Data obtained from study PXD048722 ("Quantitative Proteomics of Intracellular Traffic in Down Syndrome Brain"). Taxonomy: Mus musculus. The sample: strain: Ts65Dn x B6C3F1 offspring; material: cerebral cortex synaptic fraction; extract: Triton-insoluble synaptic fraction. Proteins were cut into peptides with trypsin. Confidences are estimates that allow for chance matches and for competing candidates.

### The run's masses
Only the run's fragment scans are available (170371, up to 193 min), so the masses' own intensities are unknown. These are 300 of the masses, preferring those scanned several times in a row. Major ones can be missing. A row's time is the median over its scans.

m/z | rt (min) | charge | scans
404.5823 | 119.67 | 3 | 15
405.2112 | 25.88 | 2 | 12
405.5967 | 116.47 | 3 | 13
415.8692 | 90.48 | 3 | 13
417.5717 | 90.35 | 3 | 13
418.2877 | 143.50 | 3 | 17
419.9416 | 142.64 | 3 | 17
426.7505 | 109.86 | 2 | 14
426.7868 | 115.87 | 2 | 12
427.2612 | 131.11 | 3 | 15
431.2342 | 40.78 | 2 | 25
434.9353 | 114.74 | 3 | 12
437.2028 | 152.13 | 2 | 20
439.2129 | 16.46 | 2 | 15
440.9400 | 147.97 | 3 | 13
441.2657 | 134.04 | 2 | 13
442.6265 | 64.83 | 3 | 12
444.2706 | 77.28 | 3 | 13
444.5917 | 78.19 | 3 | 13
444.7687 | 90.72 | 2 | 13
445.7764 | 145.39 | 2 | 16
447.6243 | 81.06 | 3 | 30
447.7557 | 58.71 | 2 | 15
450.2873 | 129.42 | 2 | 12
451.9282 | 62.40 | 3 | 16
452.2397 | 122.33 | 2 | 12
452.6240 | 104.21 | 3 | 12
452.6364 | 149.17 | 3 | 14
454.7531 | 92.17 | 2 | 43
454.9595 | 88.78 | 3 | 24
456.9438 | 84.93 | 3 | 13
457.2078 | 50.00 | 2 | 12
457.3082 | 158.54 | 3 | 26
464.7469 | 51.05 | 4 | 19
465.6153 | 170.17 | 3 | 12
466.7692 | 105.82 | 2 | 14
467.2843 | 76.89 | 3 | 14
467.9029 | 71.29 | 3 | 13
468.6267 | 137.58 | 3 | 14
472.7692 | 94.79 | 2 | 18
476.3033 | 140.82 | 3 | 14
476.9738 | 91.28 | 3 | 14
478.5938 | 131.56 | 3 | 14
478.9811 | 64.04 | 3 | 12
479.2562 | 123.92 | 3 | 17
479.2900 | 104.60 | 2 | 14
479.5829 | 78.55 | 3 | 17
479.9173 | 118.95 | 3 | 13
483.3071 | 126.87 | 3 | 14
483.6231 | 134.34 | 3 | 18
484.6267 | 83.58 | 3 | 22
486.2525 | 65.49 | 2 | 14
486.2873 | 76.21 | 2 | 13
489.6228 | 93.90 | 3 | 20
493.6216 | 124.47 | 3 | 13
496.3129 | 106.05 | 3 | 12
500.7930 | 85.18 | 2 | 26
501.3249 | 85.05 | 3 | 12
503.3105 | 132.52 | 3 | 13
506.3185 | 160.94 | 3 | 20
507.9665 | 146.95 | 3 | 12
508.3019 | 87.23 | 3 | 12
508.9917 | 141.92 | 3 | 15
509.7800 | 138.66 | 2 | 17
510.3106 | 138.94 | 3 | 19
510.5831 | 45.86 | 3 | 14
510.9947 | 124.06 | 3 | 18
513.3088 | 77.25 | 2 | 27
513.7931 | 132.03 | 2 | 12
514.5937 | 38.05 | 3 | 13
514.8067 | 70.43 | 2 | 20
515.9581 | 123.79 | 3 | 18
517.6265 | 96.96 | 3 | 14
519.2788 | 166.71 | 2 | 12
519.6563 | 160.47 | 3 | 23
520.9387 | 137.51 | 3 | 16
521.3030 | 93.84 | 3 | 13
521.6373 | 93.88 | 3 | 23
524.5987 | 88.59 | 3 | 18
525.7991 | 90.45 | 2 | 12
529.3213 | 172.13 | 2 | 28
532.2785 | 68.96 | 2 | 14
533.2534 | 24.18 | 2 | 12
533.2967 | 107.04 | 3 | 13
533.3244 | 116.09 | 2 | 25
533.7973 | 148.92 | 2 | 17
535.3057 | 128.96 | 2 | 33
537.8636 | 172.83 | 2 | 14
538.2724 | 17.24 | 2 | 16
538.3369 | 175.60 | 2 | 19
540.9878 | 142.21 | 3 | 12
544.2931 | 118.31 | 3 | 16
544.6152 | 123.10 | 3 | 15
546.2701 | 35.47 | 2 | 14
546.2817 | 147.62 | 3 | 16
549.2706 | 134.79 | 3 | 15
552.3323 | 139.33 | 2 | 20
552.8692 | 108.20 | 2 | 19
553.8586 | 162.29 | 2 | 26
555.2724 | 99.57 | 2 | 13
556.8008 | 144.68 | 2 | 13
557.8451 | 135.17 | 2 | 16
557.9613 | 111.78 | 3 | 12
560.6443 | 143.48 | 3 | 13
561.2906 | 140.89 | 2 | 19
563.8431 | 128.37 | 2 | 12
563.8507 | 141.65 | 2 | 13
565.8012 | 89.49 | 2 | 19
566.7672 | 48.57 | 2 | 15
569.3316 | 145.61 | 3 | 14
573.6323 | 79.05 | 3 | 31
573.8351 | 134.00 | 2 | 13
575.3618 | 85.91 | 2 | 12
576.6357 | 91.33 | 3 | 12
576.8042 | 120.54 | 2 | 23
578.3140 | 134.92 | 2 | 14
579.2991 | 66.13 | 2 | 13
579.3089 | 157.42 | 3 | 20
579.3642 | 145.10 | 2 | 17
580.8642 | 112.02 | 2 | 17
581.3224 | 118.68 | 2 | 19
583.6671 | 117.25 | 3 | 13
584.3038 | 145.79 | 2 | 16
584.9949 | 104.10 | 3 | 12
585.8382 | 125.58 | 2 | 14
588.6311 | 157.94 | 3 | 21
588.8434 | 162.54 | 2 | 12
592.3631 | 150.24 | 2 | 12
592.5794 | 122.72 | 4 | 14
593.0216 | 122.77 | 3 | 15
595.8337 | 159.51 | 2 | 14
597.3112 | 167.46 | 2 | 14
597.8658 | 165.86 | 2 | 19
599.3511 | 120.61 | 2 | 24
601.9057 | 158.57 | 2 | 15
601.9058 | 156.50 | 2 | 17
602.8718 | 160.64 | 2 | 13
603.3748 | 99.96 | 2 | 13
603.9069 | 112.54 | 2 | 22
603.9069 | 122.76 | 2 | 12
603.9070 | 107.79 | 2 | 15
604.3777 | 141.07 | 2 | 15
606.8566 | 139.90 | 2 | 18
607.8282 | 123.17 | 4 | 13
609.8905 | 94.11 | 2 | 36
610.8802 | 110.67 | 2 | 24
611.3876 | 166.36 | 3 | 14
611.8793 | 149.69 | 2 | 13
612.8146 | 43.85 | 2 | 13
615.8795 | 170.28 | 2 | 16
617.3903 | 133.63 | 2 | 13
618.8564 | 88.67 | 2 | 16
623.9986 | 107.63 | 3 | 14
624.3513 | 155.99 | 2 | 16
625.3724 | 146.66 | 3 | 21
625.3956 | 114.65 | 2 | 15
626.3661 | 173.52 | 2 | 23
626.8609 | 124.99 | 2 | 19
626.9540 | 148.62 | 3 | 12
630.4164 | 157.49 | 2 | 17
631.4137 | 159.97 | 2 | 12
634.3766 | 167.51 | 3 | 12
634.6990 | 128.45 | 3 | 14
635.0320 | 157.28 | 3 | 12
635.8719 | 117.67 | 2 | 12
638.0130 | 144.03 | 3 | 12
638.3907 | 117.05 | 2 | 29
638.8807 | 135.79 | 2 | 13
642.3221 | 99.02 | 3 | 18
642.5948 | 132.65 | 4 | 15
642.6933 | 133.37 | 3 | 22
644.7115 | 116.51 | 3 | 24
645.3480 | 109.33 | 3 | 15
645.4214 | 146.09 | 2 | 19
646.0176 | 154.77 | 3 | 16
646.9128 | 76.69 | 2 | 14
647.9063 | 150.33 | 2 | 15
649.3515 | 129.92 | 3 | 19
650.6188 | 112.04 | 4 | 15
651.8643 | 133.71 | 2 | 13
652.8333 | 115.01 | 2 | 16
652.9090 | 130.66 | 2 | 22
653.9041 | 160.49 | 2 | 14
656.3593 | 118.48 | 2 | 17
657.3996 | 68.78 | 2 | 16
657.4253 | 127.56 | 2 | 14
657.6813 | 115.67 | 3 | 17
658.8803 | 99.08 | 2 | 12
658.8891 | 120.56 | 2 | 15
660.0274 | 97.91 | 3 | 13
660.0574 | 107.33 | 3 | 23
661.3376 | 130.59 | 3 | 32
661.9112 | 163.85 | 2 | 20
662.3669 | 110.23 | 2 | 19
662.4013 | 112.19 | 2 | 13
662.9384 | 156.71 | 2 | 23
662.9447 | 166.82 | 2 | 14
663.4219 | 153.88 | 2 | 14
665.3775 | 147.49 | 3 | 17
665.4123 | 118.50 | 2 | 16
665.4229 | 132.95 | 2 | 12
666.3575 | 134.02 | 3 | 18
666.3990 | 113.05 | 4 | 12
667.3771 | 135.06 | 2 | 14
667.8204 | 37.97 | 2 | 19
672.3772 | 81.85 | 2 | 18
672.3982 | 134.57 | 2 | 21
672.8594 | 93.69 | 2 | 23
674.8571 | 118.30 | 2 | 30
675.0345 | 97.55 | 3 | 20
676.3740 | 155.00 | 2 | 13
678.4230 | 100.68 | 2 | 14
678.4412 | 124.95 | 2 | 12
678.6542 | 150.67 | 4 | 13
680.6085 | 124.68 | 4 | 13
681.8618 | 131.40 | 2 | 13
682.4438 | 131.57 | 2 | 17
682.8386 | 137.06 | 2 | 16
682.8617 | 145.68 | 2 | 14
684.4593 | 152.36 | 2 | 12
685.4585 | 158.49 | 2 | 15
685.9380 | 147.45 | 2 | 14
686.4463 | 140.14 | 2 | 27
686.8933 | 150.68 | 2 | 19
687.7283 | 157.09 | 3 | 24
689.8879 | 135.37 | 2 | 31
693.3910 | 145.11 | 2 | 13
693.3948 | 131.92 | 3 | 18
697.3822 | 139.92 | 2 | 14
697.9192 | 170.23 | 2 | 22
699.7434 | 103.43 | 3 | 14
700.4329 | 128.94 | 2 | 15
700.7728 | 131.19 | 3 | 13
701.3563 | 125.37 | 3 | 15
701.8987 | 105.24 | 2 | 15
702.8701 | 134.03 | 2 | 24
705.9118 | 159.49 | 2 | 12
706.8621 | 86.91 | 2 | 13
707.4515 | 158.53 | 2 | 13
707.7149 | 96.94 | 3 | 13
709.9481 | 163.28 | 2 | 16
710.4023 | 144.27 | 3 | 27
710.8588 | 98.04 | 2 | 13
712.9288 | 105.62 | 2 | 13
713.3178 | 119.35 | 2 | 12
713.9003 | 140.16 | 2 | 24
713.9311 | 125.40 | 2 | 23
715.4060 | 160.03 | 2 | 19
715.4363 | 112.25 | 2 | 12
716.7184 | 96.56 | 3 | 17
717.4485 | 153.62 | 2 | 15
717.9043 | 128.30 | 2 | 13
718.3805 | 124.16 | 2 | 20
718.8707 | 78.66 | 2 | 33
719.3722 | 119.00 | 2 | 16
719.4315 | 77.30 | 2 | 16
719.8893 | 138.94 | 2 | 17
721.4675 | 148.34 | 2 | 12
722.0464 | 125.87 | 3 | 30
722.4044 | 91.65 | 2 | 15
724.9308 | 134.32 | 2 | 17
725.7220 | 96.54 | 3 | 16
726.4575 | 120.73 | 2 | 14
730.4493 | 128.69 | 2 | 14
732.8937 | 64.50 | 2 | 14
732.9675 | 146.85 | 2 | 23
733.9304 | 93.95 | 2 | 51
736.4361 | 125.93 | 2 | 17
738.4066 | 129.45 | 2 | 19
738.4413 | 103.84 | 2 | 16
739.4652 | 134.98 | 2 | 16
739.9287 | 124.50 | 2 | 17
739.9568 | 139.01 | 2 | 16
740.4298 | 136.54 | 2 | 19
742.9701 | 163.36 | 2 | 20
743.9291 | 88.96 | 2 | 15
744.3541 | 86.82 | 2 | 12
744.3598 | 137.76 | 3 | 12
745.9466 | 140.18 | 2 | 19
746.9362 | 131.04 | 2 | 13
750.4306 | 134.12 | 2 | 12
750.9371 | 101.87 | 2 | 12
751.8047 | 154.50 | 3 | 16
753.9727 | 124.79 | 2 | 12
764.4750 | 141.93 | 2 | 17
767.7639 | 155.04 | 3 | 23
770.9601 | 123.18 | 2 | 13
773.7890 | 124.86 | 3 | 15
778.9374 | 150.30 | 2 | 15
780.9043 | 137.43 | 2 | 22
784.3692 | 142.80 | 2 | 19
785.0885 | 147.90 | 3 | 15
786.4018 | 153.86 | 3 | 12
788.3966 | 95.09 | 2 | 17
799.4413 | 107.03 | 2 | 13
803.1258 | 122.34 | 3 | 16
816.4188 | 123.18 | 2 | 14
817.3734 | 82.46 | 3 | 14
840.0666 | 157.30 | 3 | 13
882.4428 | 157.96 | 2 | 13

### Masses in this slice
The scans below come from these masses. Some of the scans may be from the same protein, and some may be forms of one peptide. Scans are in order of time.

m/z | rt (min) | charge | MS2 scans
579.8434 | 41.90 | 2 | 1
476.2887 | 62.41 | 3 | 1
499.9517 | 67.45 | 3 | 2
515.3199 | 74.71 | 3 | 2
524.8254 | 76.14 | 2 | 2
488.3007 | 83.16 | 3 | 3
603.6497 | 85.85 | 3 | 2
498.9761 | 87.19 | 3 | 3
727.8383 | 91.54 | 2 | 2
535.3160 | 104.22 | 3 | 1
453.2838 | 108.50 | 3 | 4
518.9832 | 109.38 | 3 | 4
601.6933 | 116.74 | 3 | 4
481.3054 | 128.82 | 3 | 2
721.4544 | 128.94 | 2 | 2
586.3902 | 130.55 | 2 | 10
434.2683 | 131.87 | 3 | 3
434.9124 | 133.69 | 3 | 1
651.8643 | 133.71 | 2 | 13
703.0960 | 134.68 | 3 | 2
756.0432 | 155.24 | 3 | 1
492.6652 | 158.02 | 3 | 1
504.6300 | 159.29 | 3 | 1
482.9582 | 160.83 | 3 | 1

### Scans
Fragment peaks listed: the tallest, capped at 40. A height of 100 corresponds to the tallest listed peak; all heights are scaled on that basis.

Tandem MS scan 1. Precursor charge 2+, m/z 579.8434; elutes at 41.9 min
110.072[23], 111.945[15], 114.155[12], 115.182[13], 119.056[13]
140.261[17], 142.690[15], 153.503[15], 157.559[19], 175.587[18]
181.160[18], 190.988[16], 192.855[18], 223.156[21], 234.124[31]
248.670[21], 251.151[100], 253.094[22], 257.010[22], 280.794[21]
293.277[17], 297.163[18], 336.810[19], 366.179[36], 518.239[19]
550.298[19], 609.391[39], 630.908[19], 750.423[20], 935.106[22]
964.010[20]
Proposed peptides: no reliable match

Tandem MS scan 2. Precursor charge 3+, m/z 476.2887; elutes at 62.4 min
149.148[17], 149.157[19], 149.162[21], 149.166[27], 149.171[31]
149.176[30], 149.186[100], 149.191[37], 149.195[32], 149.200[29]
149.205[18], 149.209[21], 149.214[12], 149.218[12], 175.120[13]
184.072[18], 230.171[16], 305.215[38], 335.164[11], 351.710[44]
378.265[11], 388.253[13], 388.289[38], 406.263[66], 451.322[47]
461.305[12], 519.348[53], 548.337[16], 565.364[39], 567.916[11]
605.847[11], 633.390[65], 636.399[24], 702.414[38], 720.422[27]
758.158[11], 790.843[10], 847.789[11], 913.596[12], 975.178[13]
Proposed peptides: {"(tmtpro)-TLNSAANK(tmtpro)": "very strong"}
Protein: Protein RUFY3 (Rufy3, Q9D394)
Fragment matches:
intact tag: 305.215
a1: 378.265
b1: 406.263
y1: 451.322
b2: 519.348
y2-NH3: 548.337
y2: 565.364
b3: 633.390
y3: 636.399
b4-H2O: 702.414
b4: 720.422

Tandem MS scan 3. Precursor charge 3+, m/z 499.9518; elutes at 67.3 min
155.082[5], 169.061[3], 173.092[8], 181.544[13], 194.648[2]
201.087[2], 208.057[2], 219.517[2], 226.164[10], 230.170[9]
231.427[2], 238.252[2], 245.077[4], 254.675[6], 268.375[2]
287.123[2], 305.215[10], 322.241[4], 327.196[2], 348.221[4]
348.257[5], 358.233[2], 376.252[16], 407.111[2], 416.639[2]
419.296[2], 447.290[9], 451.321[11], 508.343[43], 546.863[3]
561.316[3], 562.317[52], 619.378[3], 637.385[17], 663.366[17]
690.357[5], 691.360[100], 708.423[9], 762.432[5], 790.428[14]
Proposed peptides: {"(tmtpro)-AADEVAEGK(tmtpro)": "very strong"}
Protein: Fumarate hydratase, mitochondrial (Fh, P97807)
Fragment matches:
int. AE-CO: 173.092
int. AE: 201.087
y1++: 226.164
int. DE: 245.077
y2++: 254.675
intact tag: 305.215
a1: 348.257
b1: 376.252
a2: 419.296
b2: 447.290
y1: 451.321
y2: 508.343
b3: 562.317
y3-H2O: 619.378
y3: 637.385
a4: 663.366
b4: 691.360
y4: 708.423
a5: 762.432
b5: 790.428

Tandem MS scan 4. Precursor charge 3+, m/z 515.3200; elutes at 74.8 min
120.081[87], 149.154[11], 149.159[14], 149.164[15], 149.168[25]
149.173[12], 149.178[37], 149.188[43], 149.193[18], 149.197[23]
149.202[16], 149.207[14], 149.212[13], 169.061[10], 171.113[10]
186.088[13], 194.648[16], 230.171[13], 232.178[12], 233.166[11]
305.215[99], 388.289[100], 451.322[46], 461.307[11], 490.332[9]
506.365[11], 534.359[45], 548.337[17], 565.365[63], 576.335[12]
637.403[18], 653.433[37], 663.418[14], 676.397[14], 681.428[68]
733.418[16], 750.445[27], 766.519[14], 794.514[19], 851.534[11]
Proposed peptides: {"K(tmtpro)TFLGQNK(tmtpro)": "strong", "(tmtpro)-KTFLGQNK(tmtpro)": "very weak"}
Protein: Protein RUFY3 (Rufy3, Q9D394)
Fragment matches (top candidate):
immonium F: 120.081
int. LG: 171.113
int. GQ: 186.088
intact tag: 305.215
y1: 451.322
a2: 506.365
b2: 534.359
y2-NH3: 548.337
y2: 565.365
a3: 653.433
b3-H2O: 663.418
y3-NH3: 676.397
b3: 681.428
y4-NH3: 733.418
y4: 750.445
a4: 766.519
b4: 794.514
b5: 851.534

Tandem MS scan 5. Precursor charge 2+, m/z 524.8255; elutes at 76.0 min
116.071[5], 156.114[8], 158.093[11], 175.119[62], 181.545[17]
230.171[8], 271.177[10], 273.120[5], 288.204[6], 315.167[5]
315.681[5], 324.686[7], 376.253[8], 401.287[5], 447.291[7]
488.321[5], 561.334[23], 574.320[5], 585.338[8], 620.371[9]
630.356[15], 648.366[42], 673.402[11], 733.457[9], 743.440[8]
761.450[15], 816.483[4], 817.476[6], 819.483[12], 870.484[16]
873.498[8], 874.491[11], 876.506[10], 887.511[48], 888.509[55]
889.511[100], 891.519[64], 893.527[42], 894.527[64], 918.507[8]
Proposed peptides: {"(tmtpro)-AANSLLR": "very strong"}
Protein: Guanine nucleotide-binding protein-like 1 (Gnl1, P36916)
Fragment matches:
y1-NH3: 158.093
y1: 175.119
y2-NH3: 271.177
int. ANS: 273.120
y2: 288.204
int. NSL: 315.167
b1: 376.253
y3: 401.287
b2: 447.291
y4: 488.321
b3: 561.334
y5-NH3: 585.338
a4: 620.371
b4-H2O: 630.356
b4: 648.366
y6: 673.402
a5: 733.457
b5-H2O: 743.440
b5: 761.450

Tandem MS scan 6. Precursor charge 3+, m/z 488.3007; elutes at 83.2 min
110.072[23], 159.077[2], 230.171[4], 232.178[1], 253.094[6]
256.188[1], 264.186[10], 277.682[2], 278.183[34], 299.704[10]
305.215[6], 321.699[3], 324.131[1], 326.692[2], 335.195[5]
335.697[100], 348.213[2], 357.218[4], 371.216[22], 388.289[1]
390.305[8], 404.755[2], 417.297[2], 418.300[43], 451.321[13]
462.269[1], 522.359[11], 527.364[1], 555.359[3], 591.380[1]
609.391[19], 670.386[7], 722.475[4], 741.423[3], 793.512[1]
Proposed peptides: {"(tmtpro)-LHDALSAK(tmtpro)": "very strong"}
Protein: Fumarate hydratase, mitochondrial (Fh, P97807)
Fragment matches:
immonium H: 110.072
int. SA: 159.077
int. HD: 253.094
b2++: 278.183
intact tag: 305.215
int. HDA: 324.131
b3-H2O++: 326.692
b3++: 335.697
b4++: 371.216
a1: 390.305
b1: 418.300
y1: 451.321
b6-H2O++: 462.269
y2: 522.359
a2: 527.364
b2: 555.359
y3-H2O: 591.380
y3: 609.391
b3: 670.386
y4: 722.475
b4: 741.423
y5: 793.512

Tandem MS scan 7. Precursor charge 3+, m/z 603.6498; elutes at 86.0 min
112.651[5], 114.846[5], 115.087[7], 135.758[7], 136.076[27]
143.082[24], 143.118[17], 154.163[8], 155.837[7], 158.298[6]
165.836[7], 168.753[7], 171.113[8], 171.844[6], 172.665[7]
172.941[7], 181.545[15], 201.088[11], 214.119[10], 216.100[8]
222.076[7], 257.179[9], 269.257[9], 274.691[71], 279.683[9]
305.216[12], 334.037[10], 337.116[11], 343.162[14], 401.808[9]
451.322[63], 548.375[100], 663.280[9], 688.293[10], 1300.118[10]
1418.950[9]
Proposed peptides: {"AAAEVNQEYGLDPK(tmtpro)": "moderate"}
Protein: Fumarate hydratase, mitochondrial (Fh, P97807), if the peptide is right
Fragment matches:
a2: 115.087
immonium Y: 136.076
b2: 143.082
int. GL-CO: 143.118
int. GL: 171.113
int. AE: 201.088
b3: 214.119
y2++: 274.691
intact tag: 305.216
b4: 343.162
y1: 451.322
y2: 548.375

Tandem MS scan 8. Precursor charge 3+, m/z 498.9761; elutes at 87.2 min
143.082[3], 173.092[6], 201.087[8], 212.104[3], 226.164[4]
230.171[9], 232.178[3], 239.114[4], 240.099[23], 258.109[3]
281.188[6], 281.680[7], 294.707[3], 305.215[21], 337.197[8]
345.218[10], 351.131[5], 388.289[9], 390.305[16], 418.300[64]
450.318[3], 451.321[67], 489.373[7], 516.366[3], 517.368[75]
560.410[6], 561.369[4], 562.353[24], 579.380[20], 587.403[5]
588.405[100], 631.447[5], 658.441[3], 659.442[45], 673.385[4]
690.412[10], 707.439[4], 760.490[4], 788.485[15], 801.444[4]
Proposed peptides: {"(tmtpro)-LVAAEQQK(tmtpro)": "very strong"}
Protein: Mitochondrial import inner membrane translocase subunit Tim8 B (Timm8b, P62077)
Fragment matches:
int. AA: 143.082
int. AE-CO: 173.092
int. AE: 201.087
y1++: 226.164
int. EQ-H2O: 240.099
int. EQ: 258.109
y2-NH3++: 281.680
intact tag: 305.215
a1: 390.305
b1: 418.300
y1: 451.321
a2: 489.373
b2: 517.368
a3: 560.410
y2-H2O: 561.369
y2-NH3: 562.353
y2: 579.380
b3: 588.405
a4: 631.447
b4: 659.442
y3-NH3: 690.412
y3: 707.439
a5: 760.490
b5: 788.485

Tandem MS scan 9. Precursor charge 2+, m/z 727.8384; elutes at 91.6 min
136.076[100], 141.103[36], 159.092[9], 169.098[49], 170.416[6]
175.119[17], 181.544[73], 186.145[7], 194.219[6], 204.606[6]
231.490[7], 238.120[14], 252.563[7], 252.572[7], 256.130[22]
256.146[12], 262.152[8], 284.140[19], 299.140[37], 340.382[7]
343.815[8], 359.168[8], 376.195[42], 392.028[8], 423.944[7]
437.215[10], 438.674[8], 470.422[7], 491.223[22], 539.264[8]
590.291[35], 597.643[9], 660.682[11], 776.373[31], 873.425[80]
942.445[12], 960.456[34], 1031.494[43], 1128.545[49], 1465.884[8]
Proposed peptides: no peptide assigned

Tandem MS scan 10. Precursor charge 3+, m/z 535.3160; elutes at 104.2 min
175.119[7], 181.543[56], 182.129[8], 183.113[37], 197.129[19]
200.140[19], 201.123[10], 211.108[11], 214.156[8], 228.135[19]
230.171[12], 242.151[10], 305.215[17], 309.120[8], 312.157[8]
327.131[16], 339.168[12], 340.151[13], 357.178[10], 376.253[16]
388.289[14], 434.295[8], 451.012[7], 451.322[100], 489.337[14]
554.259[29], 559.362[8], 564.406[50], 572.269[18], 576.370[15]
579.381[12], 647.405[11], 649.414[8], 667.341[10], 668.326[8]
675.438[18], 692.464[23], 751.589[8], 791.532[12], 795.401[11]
Proposed peptides: {"QVESQLQVQLK(tmtpro)": "very strong"}
Protein: RING finger protein 214 (Rnf214, Q8BFU3)
Fragment matches:
a2: 200.140
b2-NH3: 211.108
int. QL-CO: 214.156
b2: 228.135
int. QL: 242.151
intact tag: 305.215
b3-H2O: 339.168
b3-NH3: 340.151
b3: 357.178
y1-NH3: 434.295
y1: 451.322
b5-H2O: 554.259
y2: 564.406
b5: 572.269
b6-H2O: 667.341
b6-NH3: 668.326
y3-NH3: 675.438
y3: 692.464
y4: 791.532
b7-H2O: 795.401

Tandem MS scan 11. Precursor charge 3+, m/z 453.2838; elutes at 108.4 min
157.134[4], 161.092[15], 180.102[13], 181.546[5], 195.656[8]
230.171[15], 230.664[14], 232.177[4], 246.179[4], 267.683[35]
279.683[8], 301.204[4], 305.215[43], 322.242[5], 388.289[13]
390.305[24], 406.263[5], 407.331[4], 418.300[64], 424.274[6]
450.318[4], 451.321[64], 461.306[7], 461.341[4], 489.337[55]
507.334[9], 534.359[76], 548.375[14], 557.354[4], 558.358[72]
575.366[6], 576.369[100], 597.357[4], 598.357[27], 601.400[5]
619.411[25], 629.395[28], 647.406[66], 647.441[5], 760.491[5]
Proposed peptides: {"(tmtpro)-IASAIM(ox)K(tmtpro)": "very strong"}
Protein: Fumarate hydratase, mitochondrial (Fh, P97807)
Fragment matches:
intact tag: 305.215
a1: 390.305
b1: 418.300
y1: 451.321
a2: 461.341
b2: 489.337
y2-CH4SO: 534.359
a3: 548.375
b3-H2O: 558.358
b3: 576.369
y2: 598.357
a4: 619.411
b4-H2O: 629.395
b4: 647.406
y3-CH4SO: 647.441
b5: 760.491

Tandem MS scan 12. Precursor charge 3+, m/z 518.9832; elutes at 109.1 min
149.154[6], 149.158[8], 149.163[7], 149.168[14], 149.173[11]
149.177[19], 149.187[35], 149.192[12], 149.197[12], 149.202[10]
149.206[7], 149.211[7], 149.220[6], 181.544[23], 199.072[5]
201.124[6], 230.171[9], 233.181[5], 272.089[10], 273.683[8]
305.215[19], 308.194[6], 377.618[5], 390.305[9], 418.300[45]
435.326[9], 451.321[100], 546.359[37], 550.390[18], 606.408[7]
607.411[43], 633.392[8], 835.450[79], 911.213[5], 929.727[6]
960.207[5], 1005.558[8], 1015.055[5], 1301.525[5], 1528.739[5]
Proposed peptides: {"(tmtpro)-LQSSDLGVK(tmtpro)": "very strong"}
Protein: Protein RUFY3 (Rufy3, Q9D394)
Fragment matches:
intact tag: 305.215
a1: 390.305
b1: 418.300
y1: 451.321
b2: 546.359
y2: 550.390
y3: 607.411
b3: 633.392
b5: 835.450
b7: 1005.558

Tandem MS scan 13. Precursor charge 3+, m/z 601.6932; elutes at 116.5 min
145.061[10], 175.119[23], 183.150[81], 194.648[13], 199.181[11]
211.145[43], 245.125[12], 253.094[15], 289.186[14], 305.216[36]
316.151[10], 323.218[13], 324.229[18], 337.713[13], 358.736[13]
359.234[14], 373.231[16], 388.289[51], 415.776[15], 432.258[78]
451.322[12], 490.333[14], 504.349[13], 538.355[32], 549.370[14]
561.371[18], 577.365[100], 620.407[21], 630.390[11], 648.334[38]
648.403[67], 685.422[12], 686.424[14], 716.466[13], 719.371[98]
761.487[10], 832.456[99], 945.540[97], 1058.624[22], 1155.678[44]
Proposed peptides: {"SGK(tmtpro)APILIATDVASR": "very strong"}
Protein: Probable ATP-dependent RNA helicase DDX17 (Ddx17, Q501J6)
Fragment matches:
b2: 145.061
y1: 175.119
int. PI-CO: 183.150
int. PI: 211.145
y2-NH3: 245.125
b3++: 289.186
intact tag: 305.216
int. TDV: 316.151
int. PIL: 324.229
b5++: 373.231
y4: 432.258
int. GK(tmtpro): 490.333
int. K(tmtpro)A: 504.349
a3: 549.370
int. GK(tmtpro)A: 561.371
b3: 577.365
a4: 620.407
b4-H2O: 630.390
y6: 648.334
b4: 648.403
y7: 719.371
y8: 832.456
y9: 945.540
y10: 1058.624
y11: 1155.678

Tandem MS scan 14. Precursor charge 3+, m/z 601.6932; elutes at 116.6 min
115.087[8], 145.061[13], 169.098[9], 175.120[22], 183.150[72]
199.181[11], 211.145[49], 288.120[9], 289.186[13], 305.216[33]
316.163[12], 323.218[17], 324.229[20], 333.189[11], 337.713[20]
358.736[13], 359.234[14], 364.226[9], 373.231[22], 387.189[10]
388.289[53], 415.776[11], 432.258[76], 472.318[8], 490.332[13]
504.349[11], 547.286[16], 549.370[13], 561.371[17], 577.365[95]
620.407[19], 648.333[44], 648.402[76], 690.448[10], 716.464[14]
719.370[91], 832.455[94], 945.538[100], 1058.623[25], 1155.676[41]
The same precursor as scan 13 and at about the same time. The peaks in common include that scan's y1, y4, y6, y7, y8, y9, y10 and y11.
Proposed peptides: {"SGK(tmtpro)APILIATDVASR": "very strong"}
Protein: Probable ATP-dependent RNA helicase DDX17 (Ddx17, Q501J6)
Fragment matches:
b2: 145.061
int. AP: 169.098
y1: 175.120
int. PI-CO: 183.150
int. PI: 211.145
int. ATD: 288.120
b3++: 289.186
intact tag: 305.216
y3-NH3: 316.163
int. PIL: 324.229
y3: 333.189
b5-H2O++: 364.226
b5++: 373.231
int. ATDV: 387.189
y4: 432.258
int. GK(tmtpro): 490.332
int. K(tmtpro)A: 504.349
y5: 547.286
a3: 549.370
int. GK(tmtpro)A: 561.371
b3: 577.365
a4: 620.407
y6: 648.333
b4: 648.402
y7: 719.370
y8: 832.455
y9: 945.538
y10: 1058.623
y11: 1155.676

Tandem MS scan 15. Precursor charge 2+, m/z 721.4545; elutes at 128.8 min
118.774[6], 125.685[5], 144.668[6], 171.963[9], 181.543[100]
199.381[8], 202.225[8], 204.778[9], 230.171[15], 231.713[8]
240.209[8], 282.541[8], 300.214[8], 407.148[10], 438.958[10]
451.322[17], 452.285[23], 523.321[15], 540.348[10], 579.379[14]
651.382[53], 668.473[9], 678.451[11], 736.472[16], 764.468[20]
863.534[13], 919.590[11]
Proposed peptides: {"(tmtpro)-FAQIVQK(tmtpro)": "very strong"}
Protein: Mitochondrial import inner membrane translocase subunit Tim8 B (Timm8b, P62077)
Fragment matches:
y1: 451.322
b1: 452.285
b2: 523.321
y2: 579.379
b3: 651.382
y3: 678.451
a4: 736.472
b4: 764.468
b5: 863.534
y5: 919.590

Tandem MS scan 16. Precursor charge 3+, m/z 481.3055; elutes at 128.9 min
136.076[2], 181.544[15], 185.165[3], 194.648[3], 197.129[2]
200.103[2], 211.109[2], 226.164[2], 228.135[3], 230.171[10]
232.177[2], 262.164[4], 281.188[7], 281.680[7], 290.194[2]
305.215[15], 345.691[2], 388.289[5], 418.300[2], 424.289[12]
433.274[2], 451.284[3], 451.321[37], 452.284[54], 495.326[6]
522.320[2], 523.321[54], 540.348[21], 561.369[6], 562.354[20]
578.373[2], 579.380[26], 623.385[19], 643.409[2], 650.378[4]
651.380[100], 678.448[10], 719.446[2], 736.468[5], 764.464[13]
Same neutral mass as scan 15, at another charge and at about the same time. Shared peaks include that scan's b1, b2, b3, b4, y1, y2 and y3.
Proposed peptides: {"(tmtpro)-FAQIVQK(tmtpro)": "very strong"}
Protein: Mitochondrial import inner membrane translocase subunit Tim8 B (Timm8b, P62077)
Fragment matches:
int. AQ: 200.103
y1++: 226.164
int. VQ: 228.135
y2-NH3++: 281.680
y2++: 290.194
intact tag: 305.215
a1: 424.289
y1: 451.321
b1: 452.284
a2: 495.326
b2: 523.321
y2-H2O: 561.369
y2-NH3: 562.354
y2: 579.380
a3: 623.385
b3: 651.380
y3: 678.448
a4: 736.468
b4: 764.464

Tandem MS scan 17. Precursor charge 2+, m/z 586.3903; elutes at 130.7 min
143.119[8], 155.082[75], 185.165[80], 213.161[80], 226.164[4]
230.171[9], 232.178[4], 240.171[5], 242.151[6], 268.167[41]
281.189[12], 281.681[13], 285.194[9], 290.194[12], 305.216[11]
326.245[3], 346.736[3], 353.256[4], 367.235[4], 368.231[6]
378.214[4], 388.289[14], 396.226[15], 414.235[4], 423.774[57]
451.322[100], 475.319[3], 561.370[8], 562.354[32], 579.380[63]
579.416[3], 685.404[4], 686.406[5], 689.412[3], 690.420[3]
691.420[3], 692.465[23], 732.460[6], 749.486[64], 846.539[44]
Proposed peptides: {"VLLPGLQK(tmtpro)": "very strong"}
Protein: Fumarate hydratase, mitochondrial (Fh, P97807)
Fragment matches:
int. PG: 155.082
a2: 185.165
b2: 213.161
int. LQ: 242.151
int. LPG: 268.167
intact tag: 305.216
b3: 326.245
int. PGLQ: 396.226
y5++: 423.774
y1: 451.322
y2-H2O: 561.370
y2-NH3: 562.354
y2: 579.380
y3: 692.465
y4-NH3: 732.460
y4: 749.486
y5: 846.539

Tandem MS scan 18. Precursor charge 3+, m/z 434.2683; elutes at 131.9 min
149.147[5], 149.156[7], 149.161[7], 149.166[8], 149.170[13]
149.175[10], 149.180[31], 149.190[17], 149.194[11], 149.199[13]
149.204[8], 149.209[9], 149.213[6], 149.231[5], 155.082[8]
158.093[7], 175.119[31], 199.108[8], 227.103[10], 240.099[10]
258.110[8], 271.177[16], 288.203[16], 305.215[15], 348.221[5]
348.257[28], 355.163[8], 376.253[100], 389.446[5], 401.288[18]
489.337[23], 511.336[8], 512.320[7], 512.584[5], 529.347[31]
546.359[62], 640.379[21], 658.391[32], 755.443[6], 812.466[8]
Proposed peptides: {"(tmtpro)-ALGPEQLLR": "very strong"}
Protein: Guanine nucleotide-binding protein-like 1 (Gnl1, P36916)
Fragment matches:
int. GP: 155.082
y1-NH3: 158.093
y1: 175.119
int. PE-CO: 199.108
int. PE: 227.103
int. EQ-H2O: 240.099
int. EQ: 258.110
y2-NH3: 271.177
y2: 288.203
intact tag: 305.215
a1: 348.257
int. PEQ: 355.163
b1: 376.253
y3: 401.288
b2: 489.337
y4-H2O: 511.336
y4-NH3: 512.320
y4: 529.347
b3: 546.359
y5-H2O: 640.379
y5: 658.391
y6: 755.443
y7: 812.466

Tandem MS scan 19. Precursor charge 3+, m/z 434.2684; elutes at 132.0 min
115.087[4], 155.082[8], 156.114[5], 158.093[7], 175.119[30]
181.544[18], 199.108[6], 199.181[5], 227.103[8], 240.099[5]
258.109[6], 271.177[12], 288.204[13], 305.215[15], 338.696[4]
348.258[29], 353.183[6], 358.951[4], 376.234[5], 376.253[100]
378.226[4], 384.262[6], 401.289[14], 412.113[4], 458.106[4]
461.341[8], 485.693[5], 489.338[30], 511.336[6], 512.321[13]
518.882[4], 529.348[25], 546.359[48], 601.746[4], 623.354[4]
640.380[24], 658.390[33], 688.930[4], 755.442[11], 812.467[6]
Same precursor as scan 18 and at about the same time. Recurring here: scan 18's b3, y1, y2, y3, y4, y5, y6 and y7.
Proposed peptides: {"(tmtpro)-ALGPEQLLR": "very strong"}
Protein: Guanine nucleotide-binding protein-like 1 (Gnl1, P36916)
Fragment matches:
int. GP: 155.082
y1-NH3: 158.093
y1: 175.119
int. PE-CO: 199.108
int. PE: 227.103
int. EQ-H2O: 240.099
int. EQ: 258.109
y2-NH3: 271.177
y2: 288.204
intact tag: 305.215
a1: 348.258
b1: 376.253
y6++: 378.226
y3-NH3: 384.262
y3: 401.289
a2: 461.341
b2: 489.338
y4-H2O: 511.336
y4-NH3: 512.321
y4: 529.348
b3: 546.359
y5-H2O: 640.380
y5: 658.390
y6: 755.442
y7: 812.467

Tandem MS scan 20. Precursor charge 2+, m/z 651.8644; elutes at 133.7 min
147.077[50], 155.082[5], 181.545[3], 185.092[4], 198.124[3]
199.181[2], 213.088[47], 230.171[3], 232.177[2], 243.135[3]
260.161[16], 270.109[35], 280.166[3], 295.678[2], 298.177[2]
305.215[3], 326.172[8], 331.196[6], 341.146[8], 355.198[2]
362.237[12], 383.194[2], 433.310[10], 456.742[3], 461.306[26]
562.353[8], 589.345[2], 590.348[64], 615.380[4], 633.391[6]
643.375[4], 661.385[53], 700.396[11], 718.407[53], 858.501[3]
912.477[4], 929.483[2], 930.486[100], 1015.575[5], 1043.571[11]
Proposed peptides: {"(tmtpro)-GVEAGPDLLQ": "very strong"}
Protein: Predicted gene 20537 (Gm20537, G3UYK7)
Fragment matches:
y1: 147.077
int. GP: 155.082
int. PD-CO: 185.092
int. PD: 213.088
y2-NH3: 243.135
y2: 260.161
int. GPD: 270.109
intact tag: 305.215
int. PDL: 326.172
int. AGPD: 341.146
b1: 362.237
int. GPDL: 383.194
a2: 433.310
b2: 461.306
a3: 562.353
b3: 590.348
a4: 633.391
b4-H2O: 643.375
b4: 661.385
b5-H2O: 700.396
b5: 718.407
b7-H2O: 912.477
b7: 930.486
a8: 1015.575
b8: 1043.571

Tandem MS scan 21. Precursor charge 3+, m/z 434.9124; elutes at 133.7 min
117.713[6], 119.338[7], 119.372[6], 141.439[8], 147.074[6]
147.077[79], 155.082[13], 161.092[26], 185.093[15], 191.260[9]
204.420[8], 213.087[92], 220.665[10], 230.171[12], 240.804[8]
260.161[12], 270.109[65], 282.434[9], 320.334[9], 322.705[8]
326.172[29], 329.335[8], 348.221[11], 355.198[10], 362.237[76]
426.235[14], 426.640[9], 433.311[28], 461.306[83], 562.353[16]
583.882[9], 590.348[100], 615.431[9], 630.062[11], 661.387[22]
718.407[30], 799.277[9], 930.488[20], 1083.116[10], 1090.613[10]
Same neutral mass as scan 20, in a different charge state and at about the same time. The peaks in common include scan 20's b1, b2, b3, b4, b5, b7, y1 and y2.
Proposed peptides: {"(tmtpro)-GVEAGPDLLQ": "very strong"}
Protein: Predicted gene 20537 (Gm20537, G3UYK7)
Fragment matches:
y1: 147.077
int. GP: 155.082
int. PD-CO: 185.093
int. PD: 213.087
y2: 260.161
int. GPD: 270.109
int. PDL: 326.172
b1: 362.237
a2: 433.311
b2: 461.306
a3: 562.353
b3: 590.348
b4: 661.387
b5: 718.407
b7: 930.488

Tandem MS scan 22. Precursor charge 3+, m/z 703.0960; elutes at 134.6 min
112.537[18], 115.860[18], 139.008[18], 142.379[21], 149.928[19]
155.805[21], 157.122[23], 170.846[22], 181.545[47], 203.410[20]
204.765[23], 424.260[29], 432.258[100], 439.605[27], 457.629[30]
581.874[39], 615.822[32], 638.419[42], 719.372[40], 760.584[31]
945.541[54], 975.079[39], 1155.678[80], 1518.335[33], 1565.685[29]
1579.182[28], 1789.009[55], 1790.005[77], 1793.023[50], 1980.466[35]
Compared with scan 13, the neutral mass is about 304.21 Da heavier. The peaks in common include that scan's y4, y7, y9 and y11.
Proposed peptides: {"(tmtpro)-SGK(tmtpro)APILIATDVASR": "strong"}
Protein: Probable ATP-dependent RNA helicase DDX17 (Ddx17, Q501J6)
Fragment matches:
y4: 432.258
b6++: 581.874
b7++: 638.419
y7: 719.372
y9: 945.541
y11: 1155.678

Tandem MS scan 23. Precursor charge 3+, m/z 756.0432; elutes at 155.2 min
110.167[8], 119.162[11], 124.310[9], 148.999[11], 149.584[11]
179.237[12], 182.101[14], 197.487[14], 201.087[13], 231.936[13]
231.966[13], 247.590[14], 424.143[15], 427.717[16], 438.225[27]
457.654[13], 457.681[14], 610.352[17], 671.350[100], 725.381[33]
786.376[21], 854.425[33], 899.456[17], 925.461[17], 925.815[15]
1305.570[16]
Proposed peptides: {"(tmtpro)-AYADEAAEELLDPAEAQR": "strong"}
Protein: Plexin-D1 (Plxnd1, Q3UH93)
Fragment matches:
int. EA: 201.087
b3: 610.352
y6: 671.350
b4: 725.381
y7: 786.376
b5: 854.425
y8: 899.456
b6: 925.461

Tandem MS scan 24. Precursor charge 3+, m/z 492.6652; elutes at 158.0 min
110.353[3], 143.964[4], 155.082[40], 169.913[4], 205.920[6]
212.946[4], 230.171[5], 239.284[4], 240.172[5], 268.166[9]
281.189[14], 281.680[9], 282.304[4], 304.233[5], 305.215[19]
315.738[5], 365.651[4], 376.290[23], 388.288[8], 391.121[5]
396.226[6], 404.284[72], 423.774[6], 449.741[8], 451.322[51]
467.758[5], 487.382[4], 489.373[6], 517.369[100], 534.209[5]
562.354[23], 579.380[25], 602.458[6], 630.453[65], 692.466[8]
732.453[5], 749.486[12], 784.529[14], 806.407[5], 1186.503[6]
Against scan 17, this peptide measures about 304.21 Da heavier. Recurring here: that scan's y1, y2, y3, y4 and y5++. Shifted by that mass: scan 17's b2 to 517.369, b3 to 630.453.
Proposed peptides: {"(tmtpro)-VLLPGLQK(tmtpro)": "very strong"}
Protein: Fumarate hydratase, mitochondrial (Fh, P97807)
Fragment matches:
int. PG: 155.082
int. LPG: 268.166
y2-NH3++: 281.680
intact tag: 305.215
a1: 376.290
int. PGLQ: 396.226
b1: 404.284
y5++: 423.774
y1: 451.322
a2: 489.373
b2: 517.369
y2-NH3: 562.354
y2: 579.380
a3: 602.458
b3: 630.453
y3: 692.466
y4-NH3: 732.453
y4: 749.486
b5: 784.529

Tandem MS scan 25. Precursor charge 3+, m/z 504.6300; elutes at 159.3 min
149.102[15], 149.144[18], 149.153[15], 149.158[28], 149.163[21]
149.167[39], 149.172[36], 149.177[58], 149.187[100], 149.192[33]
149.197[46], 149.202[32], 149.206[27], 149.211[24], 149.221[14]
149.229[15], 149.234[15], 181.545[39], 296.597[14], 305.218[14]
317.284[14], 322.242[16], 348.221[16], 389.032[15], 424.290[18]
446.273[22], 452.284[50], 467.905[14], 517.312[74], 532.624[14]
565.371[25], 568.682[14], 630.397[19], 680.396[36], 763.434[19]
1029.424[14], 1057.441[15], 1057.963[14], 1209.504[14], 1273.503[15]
Proposed peptides: {"(tmtpro)-FIDTTLAITGR": "very strong"}
Protein: Mitochondrial import inner membrane translocase subunit Tim8 B (Timm8b, P62077)
Fragment matches:
intact tag: 305.218
a1: 424.290
y4: 446.273
b1: 452.284
y5: 517.312
b2: 565.371
y6: 630.397
b3: 680.396
b4-H2O: 763.434

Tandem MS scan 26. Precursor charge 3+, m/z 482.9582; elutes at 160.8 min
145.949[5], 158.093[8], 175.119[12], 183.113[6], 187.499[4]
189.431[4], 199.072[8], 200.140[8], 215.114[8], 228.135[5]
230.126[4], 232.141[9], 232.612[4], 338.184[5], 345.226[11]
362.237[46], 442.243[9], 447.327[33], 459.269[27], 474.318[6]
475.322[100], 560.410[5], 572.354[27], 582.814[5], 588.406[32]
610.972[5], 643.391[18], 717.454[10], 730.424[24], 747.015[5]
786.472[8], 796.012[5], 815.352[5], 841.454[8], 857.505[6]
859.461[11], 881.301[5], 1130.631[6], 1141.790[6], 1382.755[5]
Proposed peptides: {"(tmtpro)-GLIESALNLGR": "very strong"}
Protein: Protein RUFY3 (Rufy3, Q9D394)
Fragment matches:
y1-NH3: 158.093
y1: 175.119
int. LN-CO: 200.140
y2-NH3: 215.114
int. LN: 228.135
y2: 232.141
y3: 345.226
b1: 362.237
y4-NH3: 442.243
a2: 447.327
y4: 459.269
b2: 475.322
a3: 560.410
y5: 572.354
b3: 588.406
y6: 643.391
b4: 717.454
y7: 730.424
b5-H2O: 786.472
y8-H2O: 841.454
b6-H2O: 857.505
y8: 859.461

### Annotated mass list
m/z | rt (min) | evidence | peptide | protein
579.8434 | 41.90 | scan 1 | unlabelled | -
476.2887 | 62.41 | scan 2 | (tmtpro)-TLNSAANK(tmtpro) | Rufy3
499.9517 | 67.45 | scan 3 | (tmtpro)-AADEVAEGK(tmtpro) | Fh
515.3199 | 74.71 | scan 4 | K(tmtpro)TFLGQNK(tmtpro) (site uncertain) | Rufy3
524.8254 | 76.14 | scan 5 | (tmtpro)-AANSLLR | Gnl1
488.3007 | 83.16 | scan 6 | (tmtpro)-LHDALSAK(tmtpro) | Fh
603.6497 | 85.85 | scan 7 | AAAEVNQEYGLDPK(tmtpro) (uncertain) | Fh, if the peptide is right
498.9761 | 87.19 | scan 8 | (tmtpro)-LVAAEQQK(tmtpro) | Timm8b
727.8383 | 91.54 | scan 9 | unlabelled | -
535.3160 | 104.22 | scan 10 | QVESQLQVQLK(tmtpro) | Rnf214
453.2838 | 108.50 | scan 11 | (tmtpro)-IASAIM(ox)K(tmtpro) | Fh
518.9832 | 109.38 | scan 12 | (tmtpro)-LQSSDLGVK(tmtpro) | Rufy3
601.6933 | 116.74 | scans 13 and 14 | SGK(tmtpro)APILIATDVASR | Ddx17
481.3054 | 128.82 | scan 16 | (tmtpro)-FAQIVQK(tmtpro) | Timm8b
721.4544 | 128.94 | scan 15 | (tmtpro)-FAQIVQK(tmtpro) | Timm8b
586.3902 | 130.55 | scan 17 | VLLPGLQK(tmtpro) | Fh
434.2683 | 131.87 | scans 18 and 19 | (tmtpro)-ALGPEQLLR | Gnl1
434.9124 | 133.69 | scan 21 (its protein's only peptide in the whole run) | (tmtpro)-GVEAGPDLLQ | Predicted gene 20537 (G3UYK7) (rests on one peptide)
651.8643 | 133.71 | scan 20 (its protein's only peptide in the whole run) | (tmtpro)-GVEAGPDLLQ | Predicted gene 20537 (G3UYK7) (rests on one peptide)
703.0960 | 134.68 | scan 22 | (tmtpro)-SGK(tmtpro)APILIATDVASR | Ddx17
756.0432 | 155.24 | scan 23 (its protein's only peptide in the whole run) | (tmtpro)-AYADEAAEELLDPAEAQR | Plxnd1 (rests on one peptide)
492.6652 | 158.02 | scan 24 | (tmtpro)-VLLPGLQK(tmtpro) | Fh
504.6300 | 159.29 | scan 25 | (tmtpro)-FIDTTLAITGR | Timm8b
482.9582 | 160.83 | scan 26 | (tmtpro)-GLIESALNLGR | Rufy3

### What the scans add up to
- Scans 2, 4, 12 and 26: 4 peptides of Protein RUFY3 (Rufy3, Q9D394). These scans cover residues 82-92, 120-127, 412-420 and 456-463 of its 469 residues.
- Scans 3, 6, 11, 17 and 24: 4 peptides of Fumarate hydratase, mitochondrial (Fh, P97807). These scans cover residues 113-128 and 203-218 of its 507 residues. Scan 7 may belong here too.
- Scans 5, 18 and 19: 2 peptides of Guanine nucleotide-binding protein-like 1 (Gnl1, P36916). These scans cover residues 284-292 and 501-507 of its 607 residues.
- Scans 8, 15, 16 and 25: 3 peptides of Mitochondrial import inner membrane translocase subunit Tim8 B (Timm8b, P62077). These scans cover residues 15-22 and 63-80 of its 83 residues.